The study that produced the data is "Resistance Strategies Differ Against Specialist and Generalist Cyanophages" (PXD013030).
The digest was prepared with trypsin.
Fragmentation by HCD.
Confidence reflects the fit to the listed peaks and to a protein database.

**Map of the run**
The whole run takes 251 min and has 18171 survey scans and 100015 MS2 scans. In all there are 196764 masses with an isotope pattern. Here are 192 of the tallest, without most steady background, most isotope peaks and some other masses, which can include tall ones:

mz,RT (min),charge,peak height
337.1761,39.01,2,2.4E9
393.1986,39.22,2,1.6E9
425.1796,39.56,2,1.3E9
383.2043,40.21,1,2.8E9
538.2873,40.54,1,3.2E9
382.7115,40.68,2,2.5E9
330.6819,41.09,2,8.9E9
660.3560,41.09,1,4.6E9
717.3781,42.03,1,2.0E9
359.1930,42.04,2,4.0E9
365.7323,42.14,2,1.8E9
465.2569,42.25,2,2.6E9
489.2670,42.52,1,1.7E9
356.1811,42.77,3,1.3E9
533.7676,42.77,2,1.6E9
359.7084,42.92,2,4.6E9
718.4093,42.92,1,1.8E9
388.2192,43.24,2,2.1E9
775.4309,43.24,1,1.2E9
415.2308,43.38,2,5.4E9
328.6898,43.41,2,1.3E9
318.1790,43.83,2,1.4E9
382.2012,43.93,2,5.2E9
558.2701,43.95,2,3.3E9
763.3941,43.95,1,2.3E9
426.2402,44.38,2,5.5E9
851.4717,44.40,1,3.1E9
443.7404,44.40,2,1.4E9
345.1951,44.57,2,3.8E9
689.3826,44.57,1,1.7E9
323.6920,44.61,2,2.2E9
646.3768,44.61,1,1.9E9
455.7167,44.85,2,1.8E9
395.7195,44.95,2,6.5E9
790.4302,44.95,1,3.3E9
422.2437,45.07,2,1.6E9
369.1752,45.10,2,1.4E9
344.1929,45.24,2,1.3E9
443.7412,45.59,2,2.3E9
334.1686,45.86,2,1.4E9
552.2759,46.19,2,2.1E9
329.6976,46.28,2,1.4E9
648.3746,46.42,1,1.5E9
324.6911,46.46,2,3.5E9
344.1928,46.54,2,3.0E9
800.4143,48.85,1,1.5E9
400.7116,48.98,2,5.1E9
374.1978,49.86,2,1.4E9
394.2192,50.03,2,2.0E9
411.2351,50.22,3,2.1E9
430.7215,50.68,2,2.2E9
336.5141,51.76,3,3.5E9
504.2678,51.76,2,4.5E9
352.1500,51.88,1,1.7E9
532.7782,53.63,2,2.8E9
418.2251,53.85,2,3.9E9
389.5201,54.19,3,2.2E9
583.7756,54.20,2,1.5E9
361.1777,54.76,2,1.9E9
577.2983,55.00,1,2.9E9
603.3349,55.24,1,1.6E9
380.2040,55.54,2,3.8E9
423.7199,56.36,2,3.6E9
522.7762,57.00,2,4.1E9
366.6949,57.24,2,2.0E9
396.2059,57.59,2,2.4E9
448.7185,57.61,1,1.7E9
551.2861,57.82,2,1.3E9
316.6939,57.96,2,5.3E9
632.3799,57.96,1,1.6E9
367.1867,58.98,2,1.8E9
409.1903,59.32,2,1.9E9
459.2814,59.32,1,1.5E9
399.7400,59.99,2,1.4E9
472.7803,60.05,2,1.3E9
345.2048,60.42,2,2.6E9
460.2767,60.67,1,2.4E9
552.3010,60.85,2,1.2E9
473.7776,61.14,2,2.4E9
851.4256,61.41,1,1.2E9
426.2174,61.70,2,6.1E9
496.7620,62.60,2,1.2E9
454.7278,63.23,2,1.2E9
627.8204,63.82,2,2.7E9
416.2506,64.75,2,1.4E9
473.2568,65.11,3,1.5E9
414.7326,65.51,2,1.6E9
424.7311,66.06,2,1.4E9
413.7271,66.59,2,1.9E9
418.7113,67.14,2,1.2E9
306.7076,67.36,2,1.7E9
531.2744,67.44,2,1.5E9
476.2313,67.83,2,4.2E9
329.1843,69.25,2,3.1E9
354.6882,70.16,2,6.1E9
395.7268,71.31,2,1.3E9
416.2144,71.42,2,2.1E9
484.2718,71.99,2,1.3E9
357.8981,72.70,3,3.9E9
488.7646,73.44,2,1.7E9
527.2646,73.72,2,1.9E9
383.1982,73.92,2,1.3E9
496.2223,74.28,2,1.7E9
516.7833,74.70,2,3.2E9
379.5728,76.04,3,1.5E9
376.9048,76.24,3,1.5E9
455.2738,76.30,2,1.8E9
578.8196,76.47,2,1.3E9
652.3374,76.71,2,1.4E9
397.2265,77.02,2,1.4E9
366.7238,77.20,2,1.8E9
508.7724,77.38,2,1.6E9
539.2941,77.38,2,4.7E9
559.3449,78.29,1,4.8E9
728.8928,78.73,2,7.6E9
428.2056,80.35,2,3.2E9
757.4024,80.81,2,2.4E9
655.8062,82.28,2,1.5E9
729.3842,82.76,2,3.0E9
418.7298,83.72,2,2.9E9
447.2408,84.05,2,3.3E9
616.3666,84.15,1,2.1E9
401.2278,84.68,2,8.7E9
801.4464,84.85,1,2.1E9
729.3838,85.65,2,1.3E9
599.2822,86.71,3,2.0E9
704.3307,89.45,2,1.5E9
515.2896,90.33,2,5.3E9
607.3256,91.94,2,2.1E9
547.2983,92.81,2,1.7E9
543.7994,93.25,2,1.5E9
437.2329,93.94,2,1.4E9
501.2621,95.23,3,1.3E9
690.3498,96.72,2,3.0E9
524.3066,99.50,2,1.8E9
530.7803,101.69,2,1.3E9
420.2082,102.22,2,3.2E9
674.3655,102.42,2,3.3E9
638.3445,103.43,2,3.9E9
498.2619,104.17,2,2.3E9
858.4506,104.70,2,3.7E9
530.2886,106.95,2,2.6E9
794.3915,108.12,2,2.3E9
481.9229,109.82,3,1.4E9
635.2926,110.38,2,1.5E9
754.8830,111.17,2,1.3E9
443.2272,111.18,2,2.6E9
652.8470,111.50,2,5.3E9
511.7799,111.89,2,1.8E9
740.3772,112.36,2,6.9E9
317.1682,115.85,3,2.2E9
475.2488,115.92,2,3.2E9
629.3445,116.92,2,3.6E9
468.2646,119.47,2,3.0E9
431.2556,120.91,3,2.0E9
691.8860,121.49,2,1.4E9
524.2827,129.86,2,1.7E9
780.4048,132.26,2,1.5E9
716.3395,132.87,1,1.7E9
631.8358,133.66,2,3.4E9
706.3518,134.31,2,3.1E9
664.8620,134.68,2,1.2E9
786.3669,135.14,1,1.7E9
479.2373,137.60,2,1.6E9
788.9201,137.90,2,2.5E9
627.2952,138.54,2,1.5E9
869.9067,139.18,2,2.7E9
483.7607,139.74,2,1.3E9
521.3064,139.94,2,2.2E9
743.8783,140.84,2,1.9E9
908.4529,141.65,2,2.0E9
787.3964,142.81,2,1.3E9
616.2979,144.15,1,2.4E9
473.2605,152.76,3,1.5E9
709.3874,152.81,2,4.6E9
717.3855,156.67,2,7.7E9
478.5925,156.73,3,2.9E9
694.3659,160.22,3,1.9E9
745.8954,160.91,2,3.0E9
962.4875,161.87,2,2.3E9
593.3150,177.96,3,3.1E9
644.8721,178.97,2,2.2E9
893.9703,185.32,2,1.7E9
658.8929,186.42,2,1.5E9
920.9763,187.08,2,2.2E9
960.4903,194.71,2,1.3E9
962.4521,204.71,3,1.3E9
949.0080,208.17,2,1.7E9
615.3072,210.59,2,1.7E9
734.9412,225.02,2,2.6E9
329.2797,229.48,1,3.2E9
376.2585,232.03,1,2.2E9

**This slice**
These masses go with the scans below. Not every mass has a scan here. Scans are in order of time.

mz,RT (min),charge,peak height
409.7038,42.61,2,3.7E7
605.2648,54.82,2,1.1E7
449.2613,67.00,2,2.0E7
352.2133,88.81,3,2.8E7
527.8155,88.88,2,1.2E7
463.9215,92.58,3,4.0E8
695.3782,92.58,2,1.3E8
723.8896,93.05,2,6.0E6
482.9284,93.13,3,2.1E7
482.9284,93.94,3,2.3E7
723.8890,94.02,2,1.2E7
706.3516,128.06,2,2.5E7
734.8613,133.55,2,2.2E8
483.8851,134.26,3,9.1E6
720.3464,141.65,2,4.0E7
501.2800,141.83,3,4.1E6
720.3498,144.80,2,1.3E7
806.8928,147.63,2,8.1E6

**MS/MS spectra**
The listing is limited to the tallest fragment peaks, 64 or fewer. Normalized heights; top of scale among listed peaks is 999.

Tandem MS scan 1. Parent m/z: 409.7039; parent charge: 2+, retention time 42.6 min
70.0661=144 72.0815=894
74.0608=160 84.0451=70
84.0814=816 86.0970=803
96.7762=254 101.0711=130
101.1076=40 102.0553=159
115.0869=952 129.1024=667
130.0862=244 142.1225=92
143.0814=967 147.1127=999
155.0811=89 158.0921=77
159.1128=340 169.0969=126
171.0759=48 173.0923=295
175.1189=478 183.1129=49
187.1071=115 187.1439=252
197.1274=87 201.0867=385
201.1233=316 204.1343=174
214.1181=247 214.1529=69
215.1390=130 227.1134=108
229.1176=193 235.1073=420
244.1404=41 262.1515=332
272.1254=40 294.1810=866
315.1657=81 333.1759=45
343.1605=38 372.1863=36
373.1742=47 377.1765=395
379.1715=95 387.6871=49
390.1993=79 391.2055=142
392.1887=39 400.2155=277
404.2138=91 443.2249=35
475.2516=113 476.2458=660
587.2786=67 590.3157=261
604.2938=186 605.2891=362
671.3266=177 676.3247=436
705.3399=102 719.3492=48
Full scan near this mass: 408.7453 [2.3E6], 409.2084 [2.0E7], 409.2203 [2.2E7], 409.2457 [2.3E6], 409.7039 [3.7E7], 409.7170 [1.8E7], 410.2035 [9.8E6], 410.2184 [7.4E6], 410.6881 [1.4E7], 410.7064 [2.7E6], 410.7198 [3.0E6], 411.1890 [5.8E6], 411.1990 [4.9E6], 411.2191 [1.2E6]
Putative peptide: AAAEVSDR (confident, 99%)
Interpreted peaks:
immonium V 72.0815
immonium E-H2O 84.0451
immonium E 102.0553
a2 115.0869
b2 143.0814
y1-NH3 158.0921
y1 175.1189
b3 214.1181
int AAE 272.1254
a4 315.1657
b4 343.1605
y3 377.1765
y4 476.2458
y5-H2O 587.2786
y5 605.2891
y6 676.3247

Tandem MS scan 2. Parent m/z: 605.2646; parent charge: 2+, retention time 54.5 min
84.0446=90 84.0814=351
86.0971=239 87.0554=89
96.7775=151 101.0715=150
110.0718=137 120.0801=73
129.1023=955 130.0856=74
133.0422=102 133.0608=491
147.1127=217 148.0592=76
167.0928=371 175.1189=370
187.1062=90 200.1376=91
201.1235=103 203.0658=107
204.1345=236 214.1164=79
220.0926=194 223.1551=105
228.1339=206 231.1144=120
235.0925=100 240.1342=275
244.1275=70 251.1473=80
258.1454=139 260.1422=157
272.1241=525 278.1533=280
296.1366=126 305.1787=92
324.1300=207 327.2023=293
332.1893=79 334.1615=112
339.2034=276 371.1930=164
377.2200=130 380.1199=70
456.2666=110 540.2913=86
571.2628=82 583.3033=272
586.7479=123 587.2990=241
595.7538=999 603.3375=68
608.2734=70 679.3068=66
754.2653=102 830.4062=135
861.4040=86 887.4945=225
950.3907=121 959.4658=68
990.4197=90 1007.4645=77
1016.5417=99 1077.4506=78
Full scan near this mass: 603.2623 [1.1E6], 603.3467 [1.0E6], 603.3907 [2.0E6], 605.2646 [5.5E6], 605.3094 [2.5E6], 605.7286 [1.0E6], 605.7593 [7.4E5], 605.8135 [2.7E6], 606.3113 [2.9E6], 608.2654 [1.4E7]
Putative peptide: KMPVTTGDC(cam)SN (likely, 70%)
Interpreted peaks:
immonium K-NH3 84.0814
immonium N 87.0554
immonium C(cam) 133.0422
y1 133.0608
y2-NH3 203.0658
y2 220.0926
b2 260.1422
y3 380.1199
b4 456.2666
b5-NH3 540.2913
y7 754.2653
b8 830.4062
y9 950.3907
b9 990.4197
b10 1077.4506

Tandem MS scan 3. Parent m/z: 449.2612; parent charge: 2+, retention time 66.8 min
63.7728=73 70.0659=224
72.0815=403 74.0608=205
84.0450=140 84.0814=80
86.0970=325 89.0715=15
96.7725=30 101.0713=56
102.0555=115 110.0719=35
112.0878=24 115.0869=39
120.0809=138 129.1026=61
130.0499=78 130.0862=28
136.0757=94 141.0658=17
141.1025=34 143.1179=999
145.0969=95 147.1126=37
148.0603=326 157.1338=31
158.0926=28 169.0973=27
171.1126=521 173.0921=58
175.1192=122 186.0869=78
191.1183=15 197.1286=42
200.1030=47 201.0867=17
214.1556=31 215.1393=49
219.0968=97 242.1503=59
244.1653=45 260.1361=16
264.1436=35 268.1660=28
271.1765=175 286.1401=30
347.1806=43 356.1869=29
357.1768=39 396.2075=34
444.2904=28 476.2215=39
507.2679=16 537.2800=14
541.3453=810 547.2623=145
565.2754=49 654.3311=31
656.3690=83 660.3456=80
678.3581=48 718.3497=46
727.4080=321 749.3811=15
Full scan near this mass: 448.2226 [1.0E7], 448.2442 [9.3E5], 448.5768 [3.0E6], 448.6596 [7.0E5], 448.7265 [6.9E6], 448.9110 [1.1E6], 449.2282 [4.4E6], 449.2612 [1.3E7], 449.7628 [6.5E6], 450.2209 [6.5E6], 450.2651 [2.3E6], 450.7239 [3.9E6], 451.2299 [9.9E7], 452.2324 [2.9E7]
Putative peptide: AVADPAVVR (confident, 98%)
Interpreted peaks:
immonium P 70.0659
immonium V 72.0815
immonium R-NH3 112.0878
int PA-CO 141.1025
a2 143.1179
y1-NH3 158.0926
int PA 169.0973
b2 171.1126
y1 175.1192
a3 214.1556
b3 242.1503
int PAV 268.1660
y5(2+) 271.1765
int VAD 286.1401
b4 357.1768
y4 444.2904
y5 541.3453
y6 656.3690
y7 727.4080

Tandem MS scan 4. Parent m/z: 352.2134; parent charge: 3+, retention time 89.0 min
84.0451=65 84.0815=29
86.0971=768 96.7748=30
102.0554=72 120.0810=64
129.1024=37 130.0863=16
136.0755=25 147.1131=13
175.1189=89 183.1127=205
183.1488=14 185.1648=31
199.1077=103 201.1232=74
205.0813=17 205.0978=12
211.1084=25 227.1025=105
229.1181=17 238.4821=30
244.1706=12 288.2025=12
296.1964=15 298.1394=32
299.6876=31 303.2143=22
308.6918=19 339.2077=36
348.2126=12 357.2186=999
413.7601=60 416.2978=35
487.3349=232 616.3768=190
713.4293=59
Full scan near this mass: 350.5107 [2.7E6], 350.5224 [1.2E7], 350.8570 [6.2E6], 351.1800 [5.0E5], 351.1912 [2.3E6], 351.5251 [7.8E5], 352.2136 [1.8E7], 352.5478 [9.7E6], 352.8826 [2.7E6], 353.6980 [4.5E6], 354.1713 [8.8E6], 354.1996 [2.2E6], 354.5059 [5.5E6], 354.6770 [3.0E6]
Putative peptide: EVIPEALKR (confident, 99%)
Interpreted peaks:
immonium E-H2O 84.0451
immonium K-NH3 84.0815
immonium L/I 86.0971
a1 102.0554
y1 175.1189
int PE-CO 199.1077
a2 201.1232
b2-H2O 211.1084
int PE 227.1025
b2 229.1181
y6(3+) 238.4821
y4(2+) 244.1706
int PEA 298.1394
y5-H2O(2+) 299.6876
y2 303.2143
y5(2+) 308.6918
y6-H2O(2+) 348.2126
y6(2+) 357.2186
y7(2+) 413.7601
y3 416.2978
y4 487.3349
y5 616.3768
y6 713.4293

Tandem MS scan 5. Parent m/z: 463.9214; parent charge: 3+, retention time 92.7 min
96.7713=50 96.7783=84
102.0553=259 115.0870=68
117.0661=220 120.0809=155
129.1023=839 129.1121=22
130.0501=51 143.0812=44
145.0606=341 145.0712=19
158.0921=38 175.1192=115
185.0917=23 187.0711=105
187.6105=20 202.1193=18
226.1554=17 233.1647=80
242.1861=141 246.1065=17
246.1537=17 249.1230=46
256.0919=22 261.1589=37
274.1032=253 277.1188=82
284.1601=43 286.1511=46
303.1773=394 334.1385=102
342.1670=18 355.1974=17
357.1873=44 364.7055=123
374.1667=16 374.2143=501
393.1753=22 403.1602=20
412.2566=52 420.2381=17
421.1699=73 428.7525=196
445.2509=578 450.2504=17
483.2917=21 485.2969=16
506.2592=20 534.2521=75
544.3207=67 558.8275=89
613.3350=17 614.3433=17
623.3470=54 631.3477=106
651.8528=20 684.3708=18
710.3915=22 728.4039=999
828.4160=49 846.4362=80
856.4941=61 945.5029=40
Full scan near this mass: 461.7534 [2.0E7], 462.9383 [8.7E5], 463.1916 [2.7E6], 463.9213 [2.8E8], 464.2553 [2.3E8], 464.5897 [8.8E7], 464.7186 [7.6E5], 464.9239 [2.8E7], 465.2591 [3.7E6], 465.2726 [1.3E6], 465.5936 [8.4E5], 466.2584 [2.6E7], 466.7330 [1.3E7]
Putative peptide: SGEFLKPSVAAGAR (confident, 99%)
Interpreted peaks:
immonium E 102.0553
int AA-CO 115.0870
a2 117.0661
immonium F 120.0809
immonium R 129.1121
int AA 143.0812
b2 145.0606
y1-NH3 158.0921
y1 175.1192
int PS 185.0917
int GE 187.0711
y4(2+) 187.6105
int KP 226.1554
int FL-CO 233.1647
int LK 242.1861
a3 246.1065
y2 246.1537
int EF-CO 249.1230
b3-H2O 256.0919
int FL 261.1589
b3 274.1032
int EF 277.1188
int PSV 284.1601
y3-NH3 286.1511
y3 303.1773
int GEF 334.1385
int PSVA 355.1974
y4-NH3 357.1873
y8(2+) 364.7055
y4 374.2143
a4 393.1753
b4-H2O 403.1602
int KPSV 412.2566
y9-NH3(2+) 420.2381
b4 421.1699
y9(2+) 428.7525
y5 445.2509
y10(2+) 485.2969
a5 506.2592
b5 534.2521
y6 544.3207
y11(2+) 558.8275
y7-H2O 613.3350
y12-H2O(2+) 614.3433
y12(2+) 623.3470
y7 631.3477
y13(2+) 651.8528
y8-H2O 710.3915
y8 728.4039
b8-H2O 828.4160
b8 846.4362
y9 856.4941
b9 945.5029

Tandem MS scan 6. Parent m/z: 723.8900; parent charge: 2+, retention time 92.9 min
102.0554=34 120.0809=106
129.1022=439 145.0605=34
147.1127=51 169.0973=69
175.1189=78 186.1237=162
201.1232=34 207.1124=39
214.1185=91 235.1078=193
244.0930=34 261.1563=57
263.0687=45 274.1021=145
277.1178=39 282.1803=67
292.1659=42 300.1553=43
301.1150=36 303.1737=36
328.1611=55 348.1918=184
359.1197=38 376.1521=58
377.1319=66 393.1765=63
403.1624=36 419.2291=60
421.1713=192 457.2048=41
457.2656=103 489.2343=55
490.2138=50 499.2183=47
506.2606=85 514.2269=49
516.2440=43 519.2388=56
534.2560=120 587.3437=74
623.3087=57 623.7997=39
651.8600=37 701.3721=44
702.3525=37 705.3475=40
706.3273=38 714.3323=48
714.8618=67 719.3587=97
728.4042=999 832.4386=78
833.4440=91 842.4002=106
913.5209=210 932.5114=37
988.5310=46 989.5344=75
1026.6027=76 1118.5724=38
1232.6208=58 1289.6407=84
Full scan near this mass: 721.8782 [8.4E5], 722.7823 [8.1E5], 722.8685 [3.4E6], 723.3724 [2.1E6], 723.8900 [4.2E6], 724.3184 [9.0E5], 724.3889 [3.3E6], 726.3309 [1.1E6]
Compared with scan 5, this peptide measures about 57.02 Da heavier. Shared peaks include that scan's b2, b3, b4, b5, y1, y3 and y8. Moved by the same mass, divided by the ion's charge: that scan's y9 to 913.5209, y9(2+) to 457.2656, y11(2+) to 587.3437, y12(2+) to 651.8600.
Putative peptide: SGEFLK(cam)PSVAAGAR (probable, 90%)
Interpreted peaks:
immonium E 102.0554
immonium F 120.0809
b2 145.0605
y1 175.1189
b3 274.1021
int EF 277.1178
y3 303.1737
a4 393.1765
b4-H2O 403.1624
b4 421.1713
y9(2+) 457.2656
a5 506.2606
b5-H2O 516.2440
b5 534.2560
y11(2+) 587.3437
y12(2+) 651.8600
b6-NH3 702.3525
y8 728.4042
y9 913.5209
y10 1026.6027

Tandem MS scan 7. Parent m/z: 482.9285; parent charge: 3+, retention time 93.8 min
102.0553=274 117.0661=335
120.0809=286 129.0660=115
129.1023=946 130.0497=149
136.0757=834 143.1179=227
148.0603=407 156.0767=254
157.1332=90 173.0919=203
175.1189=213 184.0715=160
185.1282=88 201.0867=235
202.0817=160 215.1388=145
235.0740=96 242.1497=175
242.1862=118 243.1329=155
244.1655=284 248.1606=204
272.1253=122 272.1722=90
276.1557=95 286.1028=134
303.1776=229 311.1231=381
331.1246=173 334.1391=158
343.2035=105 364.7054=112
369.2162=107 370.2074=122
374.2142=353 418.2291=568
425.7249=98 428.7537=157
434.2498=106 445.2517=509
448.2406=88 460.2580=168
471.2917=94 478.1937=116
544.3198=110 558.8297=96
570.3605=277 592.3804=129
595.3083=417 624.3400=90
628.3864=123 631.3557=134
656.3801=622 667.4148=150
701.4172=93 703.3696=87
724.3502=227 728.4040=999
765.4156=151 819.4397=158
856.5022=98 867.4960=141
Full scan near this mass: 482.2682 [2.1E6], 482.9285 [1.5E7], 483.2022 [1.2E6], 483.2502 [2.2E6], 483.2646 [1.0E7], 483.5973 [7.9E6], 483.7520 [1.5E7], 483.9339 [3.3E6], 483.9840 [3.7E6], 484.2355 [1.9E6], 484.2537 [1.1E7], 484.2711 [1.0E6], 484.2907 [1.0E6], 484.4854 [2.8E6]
Same neutral mass as scan 6, at another charge. A modification may sit on another residue here, which would move the fragments between the two sites. Recurring here: that scan's y1, y3 and y8.
Putative peptide: (cam)-SGEFLKPSVAAGAR (likely, 70%)
Interpreted peaks:
immonium E 102.0553
a1 117.0661
immonium F 120.0809
y1 175.1189
b2-H2O 184.0715
b2 202.0817
int VAA 242.1497
y3 303.1776
b3 331.1246
int GEF 334.1391
y8(2+) 364.7054
y4 374.2142
y9(2+) 428.7537
y5 445.2517
b4 478.1937
y6 544.3198
y11(2+) 558.8297
y7 631.3557
y8 728.4040
y9 856.5022

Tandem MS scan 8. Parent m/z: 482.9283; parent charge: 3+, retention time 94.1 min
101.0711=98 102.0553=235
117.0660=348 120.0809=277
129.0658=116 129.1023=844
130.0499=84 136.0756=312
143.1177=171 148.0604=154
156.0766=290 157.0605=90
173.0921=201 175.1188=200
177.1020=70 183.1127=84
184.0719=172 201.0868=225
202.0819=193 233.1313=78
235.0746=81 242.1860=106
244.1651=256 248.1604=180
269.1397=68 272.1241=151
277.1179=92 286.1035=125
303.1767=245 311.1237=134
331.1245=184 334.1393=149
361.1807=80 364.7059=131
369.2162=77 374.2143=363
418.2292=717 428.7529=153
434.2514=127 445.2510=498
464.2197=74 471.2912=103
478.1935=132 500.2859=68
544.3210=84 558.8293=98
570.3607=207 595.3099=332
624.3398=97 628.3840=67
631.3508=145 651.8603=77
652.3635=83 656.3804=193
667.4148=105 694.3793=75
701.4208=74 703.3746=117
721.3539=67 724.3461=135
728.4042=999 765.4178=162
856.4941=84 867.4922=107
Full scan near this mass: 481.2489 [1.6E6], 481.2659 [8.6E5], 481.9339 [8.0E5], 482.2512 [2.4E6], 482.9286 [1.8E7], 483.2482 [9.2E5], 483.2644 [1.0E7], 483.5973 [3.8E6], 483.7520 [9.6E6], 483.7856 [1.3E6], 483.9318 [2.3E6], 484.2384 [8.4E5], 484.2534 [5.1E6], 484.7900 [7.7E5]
Same neutral mass as scan 6, in a different charge state. A modification may sit on another residue here, which would move the fragments between the two sites. Recurring here: that scan's y1, y3 and y8.
Putative peptide: (cam)-SGEFLKPSVAAGAR (probable, 90%)
Interpreted peaks:
immonium E 102.0553
a1 117.0660
immonium F 120.0809
y1 175.1188
b2-H2O 184.0719
b2 202.0819
y3 303.1767
b3 331.1245
int GEF 334.1393
y8(2+) 364.7059
y4 374.2143
y9(2+) 428.7529
y5 445.2510
b4 478.1935
y6 544.3210
y11(2+) 558.8293
y7 631.3508
y13(2+) 651.8603
y13(2+) 13C 652.3635
y8 728.4042
y9 856.4941

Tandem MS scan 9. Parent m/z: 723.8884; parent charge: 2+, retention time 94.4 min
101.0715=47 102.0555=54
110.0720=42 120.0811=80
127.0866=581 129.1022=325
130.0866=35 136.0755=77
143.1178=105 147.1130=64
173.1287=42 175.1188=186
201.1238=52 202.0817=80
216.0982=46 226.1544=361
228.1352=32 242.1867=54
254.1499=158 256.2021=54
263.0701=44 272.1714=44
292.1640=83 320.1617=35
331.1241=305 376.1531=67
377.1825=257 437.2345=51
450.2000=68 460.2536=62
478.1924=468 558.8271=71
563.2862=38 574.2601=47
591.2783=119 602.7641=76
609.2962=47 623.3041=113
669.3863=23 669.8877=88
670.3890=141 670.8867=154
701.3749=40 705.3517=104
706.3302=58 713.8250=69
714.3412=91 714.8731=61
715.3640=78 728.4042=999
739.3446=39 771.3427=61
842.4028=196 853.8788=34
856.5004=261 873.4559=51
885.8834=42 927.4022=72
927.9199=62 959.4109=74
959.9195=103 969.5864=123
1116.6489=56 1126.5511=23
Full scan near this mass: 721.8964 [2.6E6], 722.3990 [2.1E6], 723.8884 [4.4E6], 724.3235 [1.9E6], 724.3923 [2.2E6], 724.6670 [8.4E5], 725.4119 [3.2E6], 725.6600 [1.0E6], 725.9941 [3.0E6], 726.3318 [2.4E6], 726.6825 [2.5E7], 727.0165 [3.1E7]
Putative peptide: (cam)-SGEFLKPSVAAGAR (unlikely, 35%)
Interpreted peaks:
immonium E 102.0555
immonium F 120.0811
y1 175.1188
b2 202.0817
b3 331.1241
a4 450.2000
b4 478.1924
y11(2+) 558.8271
b5 591.2783
y8 728.4042
y9 856.5004
y10 969.5864
y11 1116.6489

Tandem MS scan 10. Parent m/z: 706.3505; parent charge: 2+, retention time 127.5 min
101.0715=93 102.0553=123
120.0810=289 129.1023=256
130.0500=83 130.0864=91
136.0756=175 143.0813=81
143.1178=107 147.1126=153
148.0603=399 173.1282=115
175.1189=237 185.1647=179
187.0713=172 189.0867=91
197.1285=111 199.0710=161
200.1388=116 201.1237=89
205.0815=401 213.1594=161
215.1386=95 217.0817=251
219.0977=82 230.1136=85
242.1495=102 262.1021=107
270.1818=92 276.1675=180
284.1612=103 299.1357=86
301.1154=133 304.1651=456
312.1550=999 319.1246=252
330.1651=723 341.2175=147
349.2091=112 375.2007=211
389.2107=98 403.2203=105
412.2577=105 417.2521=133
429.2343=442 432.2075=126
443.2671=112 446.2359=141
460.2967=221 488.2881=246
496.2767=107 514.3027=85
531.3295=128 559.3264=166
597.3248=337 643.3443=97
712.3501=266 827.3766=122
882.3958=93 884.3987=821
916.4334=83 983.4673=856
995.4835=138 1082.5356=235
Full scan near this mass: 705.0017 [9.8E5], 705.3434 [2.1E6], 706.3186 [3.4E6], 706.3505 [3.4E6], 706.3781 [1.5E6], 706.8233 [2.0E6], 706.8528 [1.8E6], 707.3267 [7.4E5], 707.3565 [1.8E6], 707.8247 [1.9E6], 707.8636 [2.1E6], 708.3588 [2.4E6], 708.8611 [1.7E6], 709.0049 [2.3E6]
Putative peptide: DTLVVGDDTFTTK (confident, 99%)
Interpreted peaks:
immonium F 120.0810
y1-H2O 129.1023
y1-NH3 130.0864
y1 147.1126
int LV-CO 185.1647
a2 189.0867
int TL-H2O 197.1285
b2-H2O 199.0710
int LV 213.1594
int TL 215.1386
b2 217.0817
b3-H2O 312.1550
b3 330.1651
y3 349.2091
b4 429.2343
y4 496.2767
y5 597.3248
y6 712.3501
y7 827.3766
y8 884.3987
b9 916.4334
y9 983.4673
y10 1082.5356

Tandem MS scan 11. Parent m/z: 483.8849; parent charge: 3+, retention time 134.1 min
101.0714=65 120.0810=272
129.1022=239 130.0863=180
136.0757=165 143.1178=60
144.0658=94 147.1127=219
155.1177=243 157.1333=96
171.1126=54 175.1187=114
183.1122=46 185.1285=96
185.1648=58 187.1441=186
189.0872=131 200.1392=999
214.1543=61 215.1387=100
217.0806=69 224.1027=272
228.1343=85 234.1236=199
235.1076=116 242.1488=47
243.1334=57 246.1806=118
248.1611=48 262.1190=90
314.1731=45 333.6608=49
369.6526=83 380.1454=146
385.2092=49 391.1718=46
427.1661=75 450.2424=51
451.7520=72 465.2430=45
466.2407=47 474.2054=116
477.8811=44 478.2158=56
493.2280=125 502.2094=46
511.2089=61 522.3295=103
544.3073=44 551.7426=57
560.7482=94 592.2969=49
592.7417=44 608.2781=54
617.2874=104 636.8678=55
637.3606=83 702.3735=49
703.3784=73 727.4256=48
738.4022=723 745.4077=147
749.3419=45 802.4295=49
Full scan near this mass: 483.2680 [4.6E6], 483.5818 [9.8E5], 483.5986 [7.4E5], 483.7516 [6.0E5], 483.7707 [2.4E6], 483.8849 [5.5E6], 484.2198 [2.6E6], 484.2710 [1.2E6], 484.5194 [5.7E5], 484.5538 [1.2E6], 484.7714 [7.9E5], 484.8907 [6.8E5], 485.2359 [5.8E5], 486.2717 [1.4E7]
Putative peptide: DTLVVGDDTFTTK plus a calcium ion in place of two protons (+37.947 Da), site not determined (possible, 40%)
Interpreted peaks:
immonium F 120.0810
y1-H2O 129.1022
y1-NH3 130.0863
y1 147.1127
a2 189.0872
b2 217.0806
y2 248.1611
prec-H2O(3+) 477.8811
prec-NH3(3+) 478.2158
y9-H2O(2+) 502.2094
y9(2+) 511.2089
y10-H2O(2+) 551.7426
y10(2+) 560.7482
y11-H2O(2+) 608.2781
y11(2+) 617.2874

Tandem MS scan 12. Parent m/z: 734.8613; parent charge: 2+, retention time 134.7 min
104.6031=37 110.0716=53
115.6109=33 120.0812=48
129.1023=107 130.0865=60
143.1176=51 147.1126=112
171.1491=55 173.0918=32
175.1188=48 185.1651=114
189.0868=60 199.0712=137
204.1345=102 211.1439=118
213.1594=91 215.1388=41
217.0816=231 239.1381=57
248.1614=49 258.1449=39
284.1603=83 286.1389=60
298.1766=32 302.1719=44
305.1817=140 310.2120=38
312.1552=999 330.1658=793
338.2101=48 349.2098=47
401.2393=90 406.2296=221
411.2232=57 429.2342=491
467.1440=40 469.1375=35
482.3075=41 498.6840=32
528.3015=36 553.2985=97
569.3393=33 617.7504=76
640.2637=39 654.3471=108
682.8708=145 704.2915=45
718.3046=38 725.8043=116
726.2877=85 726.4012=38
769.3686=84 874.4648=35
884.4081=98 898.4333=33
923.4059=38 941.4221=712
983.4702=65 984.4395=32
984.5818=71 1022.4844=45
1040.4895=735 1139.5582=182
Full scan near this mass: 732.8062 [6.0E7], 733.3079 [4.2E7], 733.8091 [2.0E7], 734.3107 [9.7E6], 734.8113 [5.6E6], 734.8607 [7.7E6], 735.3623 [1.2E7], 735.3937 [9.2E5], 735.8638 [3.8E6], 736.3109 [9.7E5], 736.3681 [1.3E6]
Putative peptide: unknown

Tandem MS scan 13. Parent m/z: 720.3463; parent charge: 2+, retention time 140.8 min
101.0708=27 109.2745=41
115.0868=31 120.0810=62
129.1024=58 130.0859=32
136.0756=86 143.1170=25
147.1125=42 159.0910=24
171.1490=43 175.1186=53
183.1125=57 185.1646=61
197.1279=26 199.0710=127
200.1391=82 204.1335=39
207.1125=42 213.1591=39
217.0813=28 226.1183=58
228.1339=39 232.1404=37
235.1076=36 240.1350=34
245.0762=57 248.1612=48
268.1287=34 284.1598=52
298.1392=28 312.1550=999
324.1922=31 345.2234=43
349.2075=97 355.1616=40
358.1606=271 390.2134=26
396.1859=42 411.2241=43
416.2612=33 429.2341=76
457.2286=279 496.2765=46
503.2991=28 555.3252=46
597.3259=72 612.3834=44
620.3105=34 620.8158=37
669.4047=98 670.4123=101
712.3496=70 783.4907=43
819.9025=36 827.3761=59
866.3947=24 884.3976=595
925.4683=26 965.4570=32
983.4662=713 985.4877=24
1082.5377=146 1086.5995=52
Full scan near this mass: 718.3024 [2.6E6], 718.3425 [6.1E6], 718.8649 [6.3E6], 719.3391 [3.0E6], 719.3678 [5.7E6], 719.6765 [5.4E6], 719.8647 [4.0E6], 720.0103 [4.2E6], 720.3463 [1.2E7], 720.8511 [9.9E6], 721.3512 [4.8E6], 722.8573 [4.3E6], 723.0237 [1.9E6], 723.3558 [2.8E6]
Putative peptide: DT(fo)LVVGDDTFTTK (unlikely, 35%) / (fo)-DTLVVGDDTFTTK (unlikely, 25%)
These differ only in where the modification sits.
Interpreted peaks (top candidate):
immonium F 120.0810
y1-H2O 129.1024
y1-NH3 130.0859
y1 147.1125
int LV-CO 185.1646
int LV 213.1591
a2 217.0813
b2 245.0762
y2 248.1612
y3 349.2075
b3 358.1606
a4 429.2341
b4 457.2286
y4 496.2765
y5 597.3259
y6 712.3496
y7 827.3761
y8-H2O 866.3947
y8 884.3976
y9-H2O 965.4570
y9 983.4662
y10 1082.5377

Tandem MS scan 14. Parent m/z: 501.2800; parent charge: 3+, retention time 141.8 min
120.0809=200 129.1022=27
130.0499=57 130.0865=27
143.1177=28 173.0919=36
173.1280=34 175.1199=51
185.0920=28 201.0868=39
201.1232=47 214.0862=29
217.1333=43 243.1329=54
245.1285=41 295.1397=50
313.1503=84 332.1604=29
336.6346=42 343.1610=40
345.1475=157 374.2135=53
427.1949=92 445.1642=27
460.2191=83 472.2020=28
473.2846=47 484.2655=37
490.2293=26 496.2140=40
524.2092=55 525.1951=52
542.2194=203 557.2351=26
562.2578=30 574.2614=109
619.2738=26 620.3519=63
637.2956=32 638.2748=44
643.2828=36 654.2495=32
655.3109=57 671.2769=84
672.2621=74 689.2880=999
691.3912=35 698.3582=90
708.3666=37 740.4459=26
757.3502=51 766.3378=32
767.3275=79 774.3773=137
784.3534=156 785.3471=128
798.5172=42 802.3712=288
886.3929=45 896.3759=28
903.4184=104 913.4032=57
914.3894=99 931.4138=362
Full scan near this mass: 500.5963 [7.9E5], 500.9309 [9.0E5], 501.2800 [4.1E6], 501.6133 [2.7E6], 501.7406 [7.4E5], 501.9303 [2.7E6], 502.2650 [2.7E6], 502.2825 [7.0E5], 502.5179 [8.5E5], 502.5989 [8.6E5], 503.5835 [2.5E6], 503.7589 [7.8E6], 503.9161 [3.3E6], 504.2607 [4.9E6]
Putative peptide: RGGAAAVDLAFVAAGR (probable, 90%)
Interpreted peaks:
immonium F 120.0809
y1 175.1199
y4 374.2135
y5 473.2846
b6 484.2655
y6 620.3519
y7 691.3912
b8 698.3582

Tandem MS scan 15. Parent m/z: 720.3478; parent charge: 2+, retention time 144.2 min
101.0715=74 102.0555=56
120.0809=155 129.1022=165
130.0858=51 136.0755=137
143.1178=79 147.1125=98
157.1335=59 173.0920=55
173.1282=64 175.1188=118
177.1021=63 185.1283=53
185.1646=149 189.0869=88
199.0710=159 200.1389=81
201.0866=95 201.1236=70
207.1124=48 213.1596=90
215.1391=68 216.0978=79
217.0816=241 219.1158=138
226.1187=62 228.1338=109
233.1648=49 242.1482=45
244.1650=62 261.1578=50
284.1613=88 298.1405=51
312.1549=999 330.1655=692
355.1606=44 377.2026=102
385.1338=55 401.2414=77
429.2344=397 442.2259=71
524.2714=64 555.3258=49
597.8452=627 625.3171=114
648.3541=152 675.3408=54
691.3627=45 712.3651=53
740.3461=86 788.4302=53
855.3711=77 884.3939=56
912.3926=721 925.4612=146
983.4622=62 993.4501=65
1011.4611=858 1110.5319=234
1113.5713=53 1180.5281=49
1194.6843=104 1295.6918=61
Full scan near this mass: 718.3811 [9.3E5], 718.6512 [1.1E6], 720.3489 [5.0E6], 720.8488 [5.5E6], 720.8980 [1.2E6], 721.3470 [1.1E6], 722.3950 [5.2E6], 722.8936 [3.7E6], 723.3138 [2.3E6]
Putative peptide: DTLVVGDDTFTT(fo)K (possible, 45%) / DTLVVGDDTFT(fo)TK (possible, 45%)
These differ only in where the modification sits.
Interpreted peaks (top candidate):
immonium F 120.0809
y1-H2O 129.1022
y1-NH3 130.0858
y1 147.1125
int LV-CO 185.1646
a2 189.0869
b2-H2O 199.0710
int LV 213.1596
int TL 215.1391
b2 217.0816
b3-H2O 312.1549
b3 330.1655
y3 377.2026
a4 401.2414
b4 429.2344
y4 524.2714
y5 625.3171
y6 740.3461
y7 855.3711
y8 912.3926
y9-H2O 993.4501
y9 1011.4611
y10 1110.5319

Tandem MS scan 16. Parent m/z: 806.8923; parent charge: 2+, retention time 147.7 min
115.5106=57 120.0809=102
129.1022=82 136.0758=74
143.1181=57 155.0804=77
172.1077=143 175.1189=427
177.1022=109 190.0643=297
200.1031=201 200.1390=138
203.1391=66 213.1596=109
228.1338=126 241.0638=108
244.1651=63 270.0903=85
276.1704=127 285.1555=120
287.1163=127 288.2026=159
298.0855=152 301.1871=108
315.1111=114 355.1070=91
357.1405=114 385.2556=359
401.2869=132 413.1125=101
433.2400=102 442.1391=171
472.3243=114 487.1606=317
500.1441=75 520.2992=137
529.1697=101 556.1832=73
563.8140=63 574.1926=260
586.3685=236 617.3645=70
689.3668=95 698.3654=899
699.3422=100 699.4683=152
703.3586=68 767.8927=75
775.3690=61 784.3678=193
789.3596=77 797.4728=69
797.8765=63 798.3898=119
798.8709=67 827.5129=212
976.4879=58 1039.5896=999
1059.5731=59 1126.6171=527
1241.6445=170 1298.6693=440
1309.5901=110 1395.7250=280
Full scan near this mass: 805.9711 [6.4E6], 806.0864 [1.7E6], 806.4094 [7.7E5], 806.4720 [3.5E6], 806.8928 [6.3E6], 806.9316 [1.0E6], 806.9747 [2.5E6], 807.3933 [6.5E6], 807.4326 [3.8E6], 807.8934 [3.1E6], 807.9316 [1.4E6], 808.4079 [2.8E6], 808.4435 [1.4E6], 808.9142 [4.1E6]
Putative peptide: (cam)-C(cam)PGDSPDQLNALIR (probable, 90%)
Interpreted peaks:
int PG 155.0804
y1 175.1189
a1 190.0643
int LN-CO 200.1390
int LN 228.1338
a2 287.1163
y2 288.2026
b2 315.1111
int PGDS 357.1405
y3 401.2869
y4 472.3243
b4 487.1606
y9(2+) 520.2992
b5-H2O 556.1832
y10(2+) 563.8140
b5 574.1926
y5 586.3685
y13(2+) 698.3654
y7 827.5129
y9 1039.5896
y10 1126.6171
y11 1241.6445
y12 1298.6693
y13 1395.7250

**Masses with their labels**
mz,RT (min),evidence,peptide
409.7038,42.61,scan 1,AAAEVSDR
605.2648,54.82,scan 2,KMPVTTGDC(cam)SN (uncertain)
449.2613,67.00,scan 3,AVADPAVVR
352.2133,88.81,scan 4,EVIPEALKR
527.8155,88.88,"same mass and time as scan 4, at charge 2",EVIPEALKR
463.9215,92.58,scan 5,SGEFLKPSVAAGAR
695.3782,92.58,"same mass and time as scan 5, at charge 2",SGEFLKPSVAAGAR
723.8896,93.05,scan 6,SGEFLK(cam)PSVAAGAR
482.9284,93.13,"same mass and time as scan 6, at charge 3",SGEFLK(cam)PSVAAGAR
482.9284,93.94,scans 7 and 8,(cam)-SGEFLKPSVAAGAR
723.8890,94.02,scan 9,(cam)-SGEFLKPSVAAGAR (only a guess)
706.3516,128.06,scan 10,DTLVVGDDTFTTK
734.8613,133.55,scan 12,unlabelled
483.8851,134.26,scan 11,"DTLVVGDDTFTTK and a calcium ion in place of two protons (+37.947 Da), position not fixed by the fragments (only a guess)"
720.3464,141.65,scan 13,DT(fo)LVVGDDTFTTK (only a guess)
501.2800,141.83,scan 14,RGGAAAVDLAFVAAGR
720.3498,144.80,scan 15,DTLVVGDDTFTT(fo)K (site uncertain)
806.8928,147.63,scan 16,(cam)-C(cam)PGDSPDQLNALIR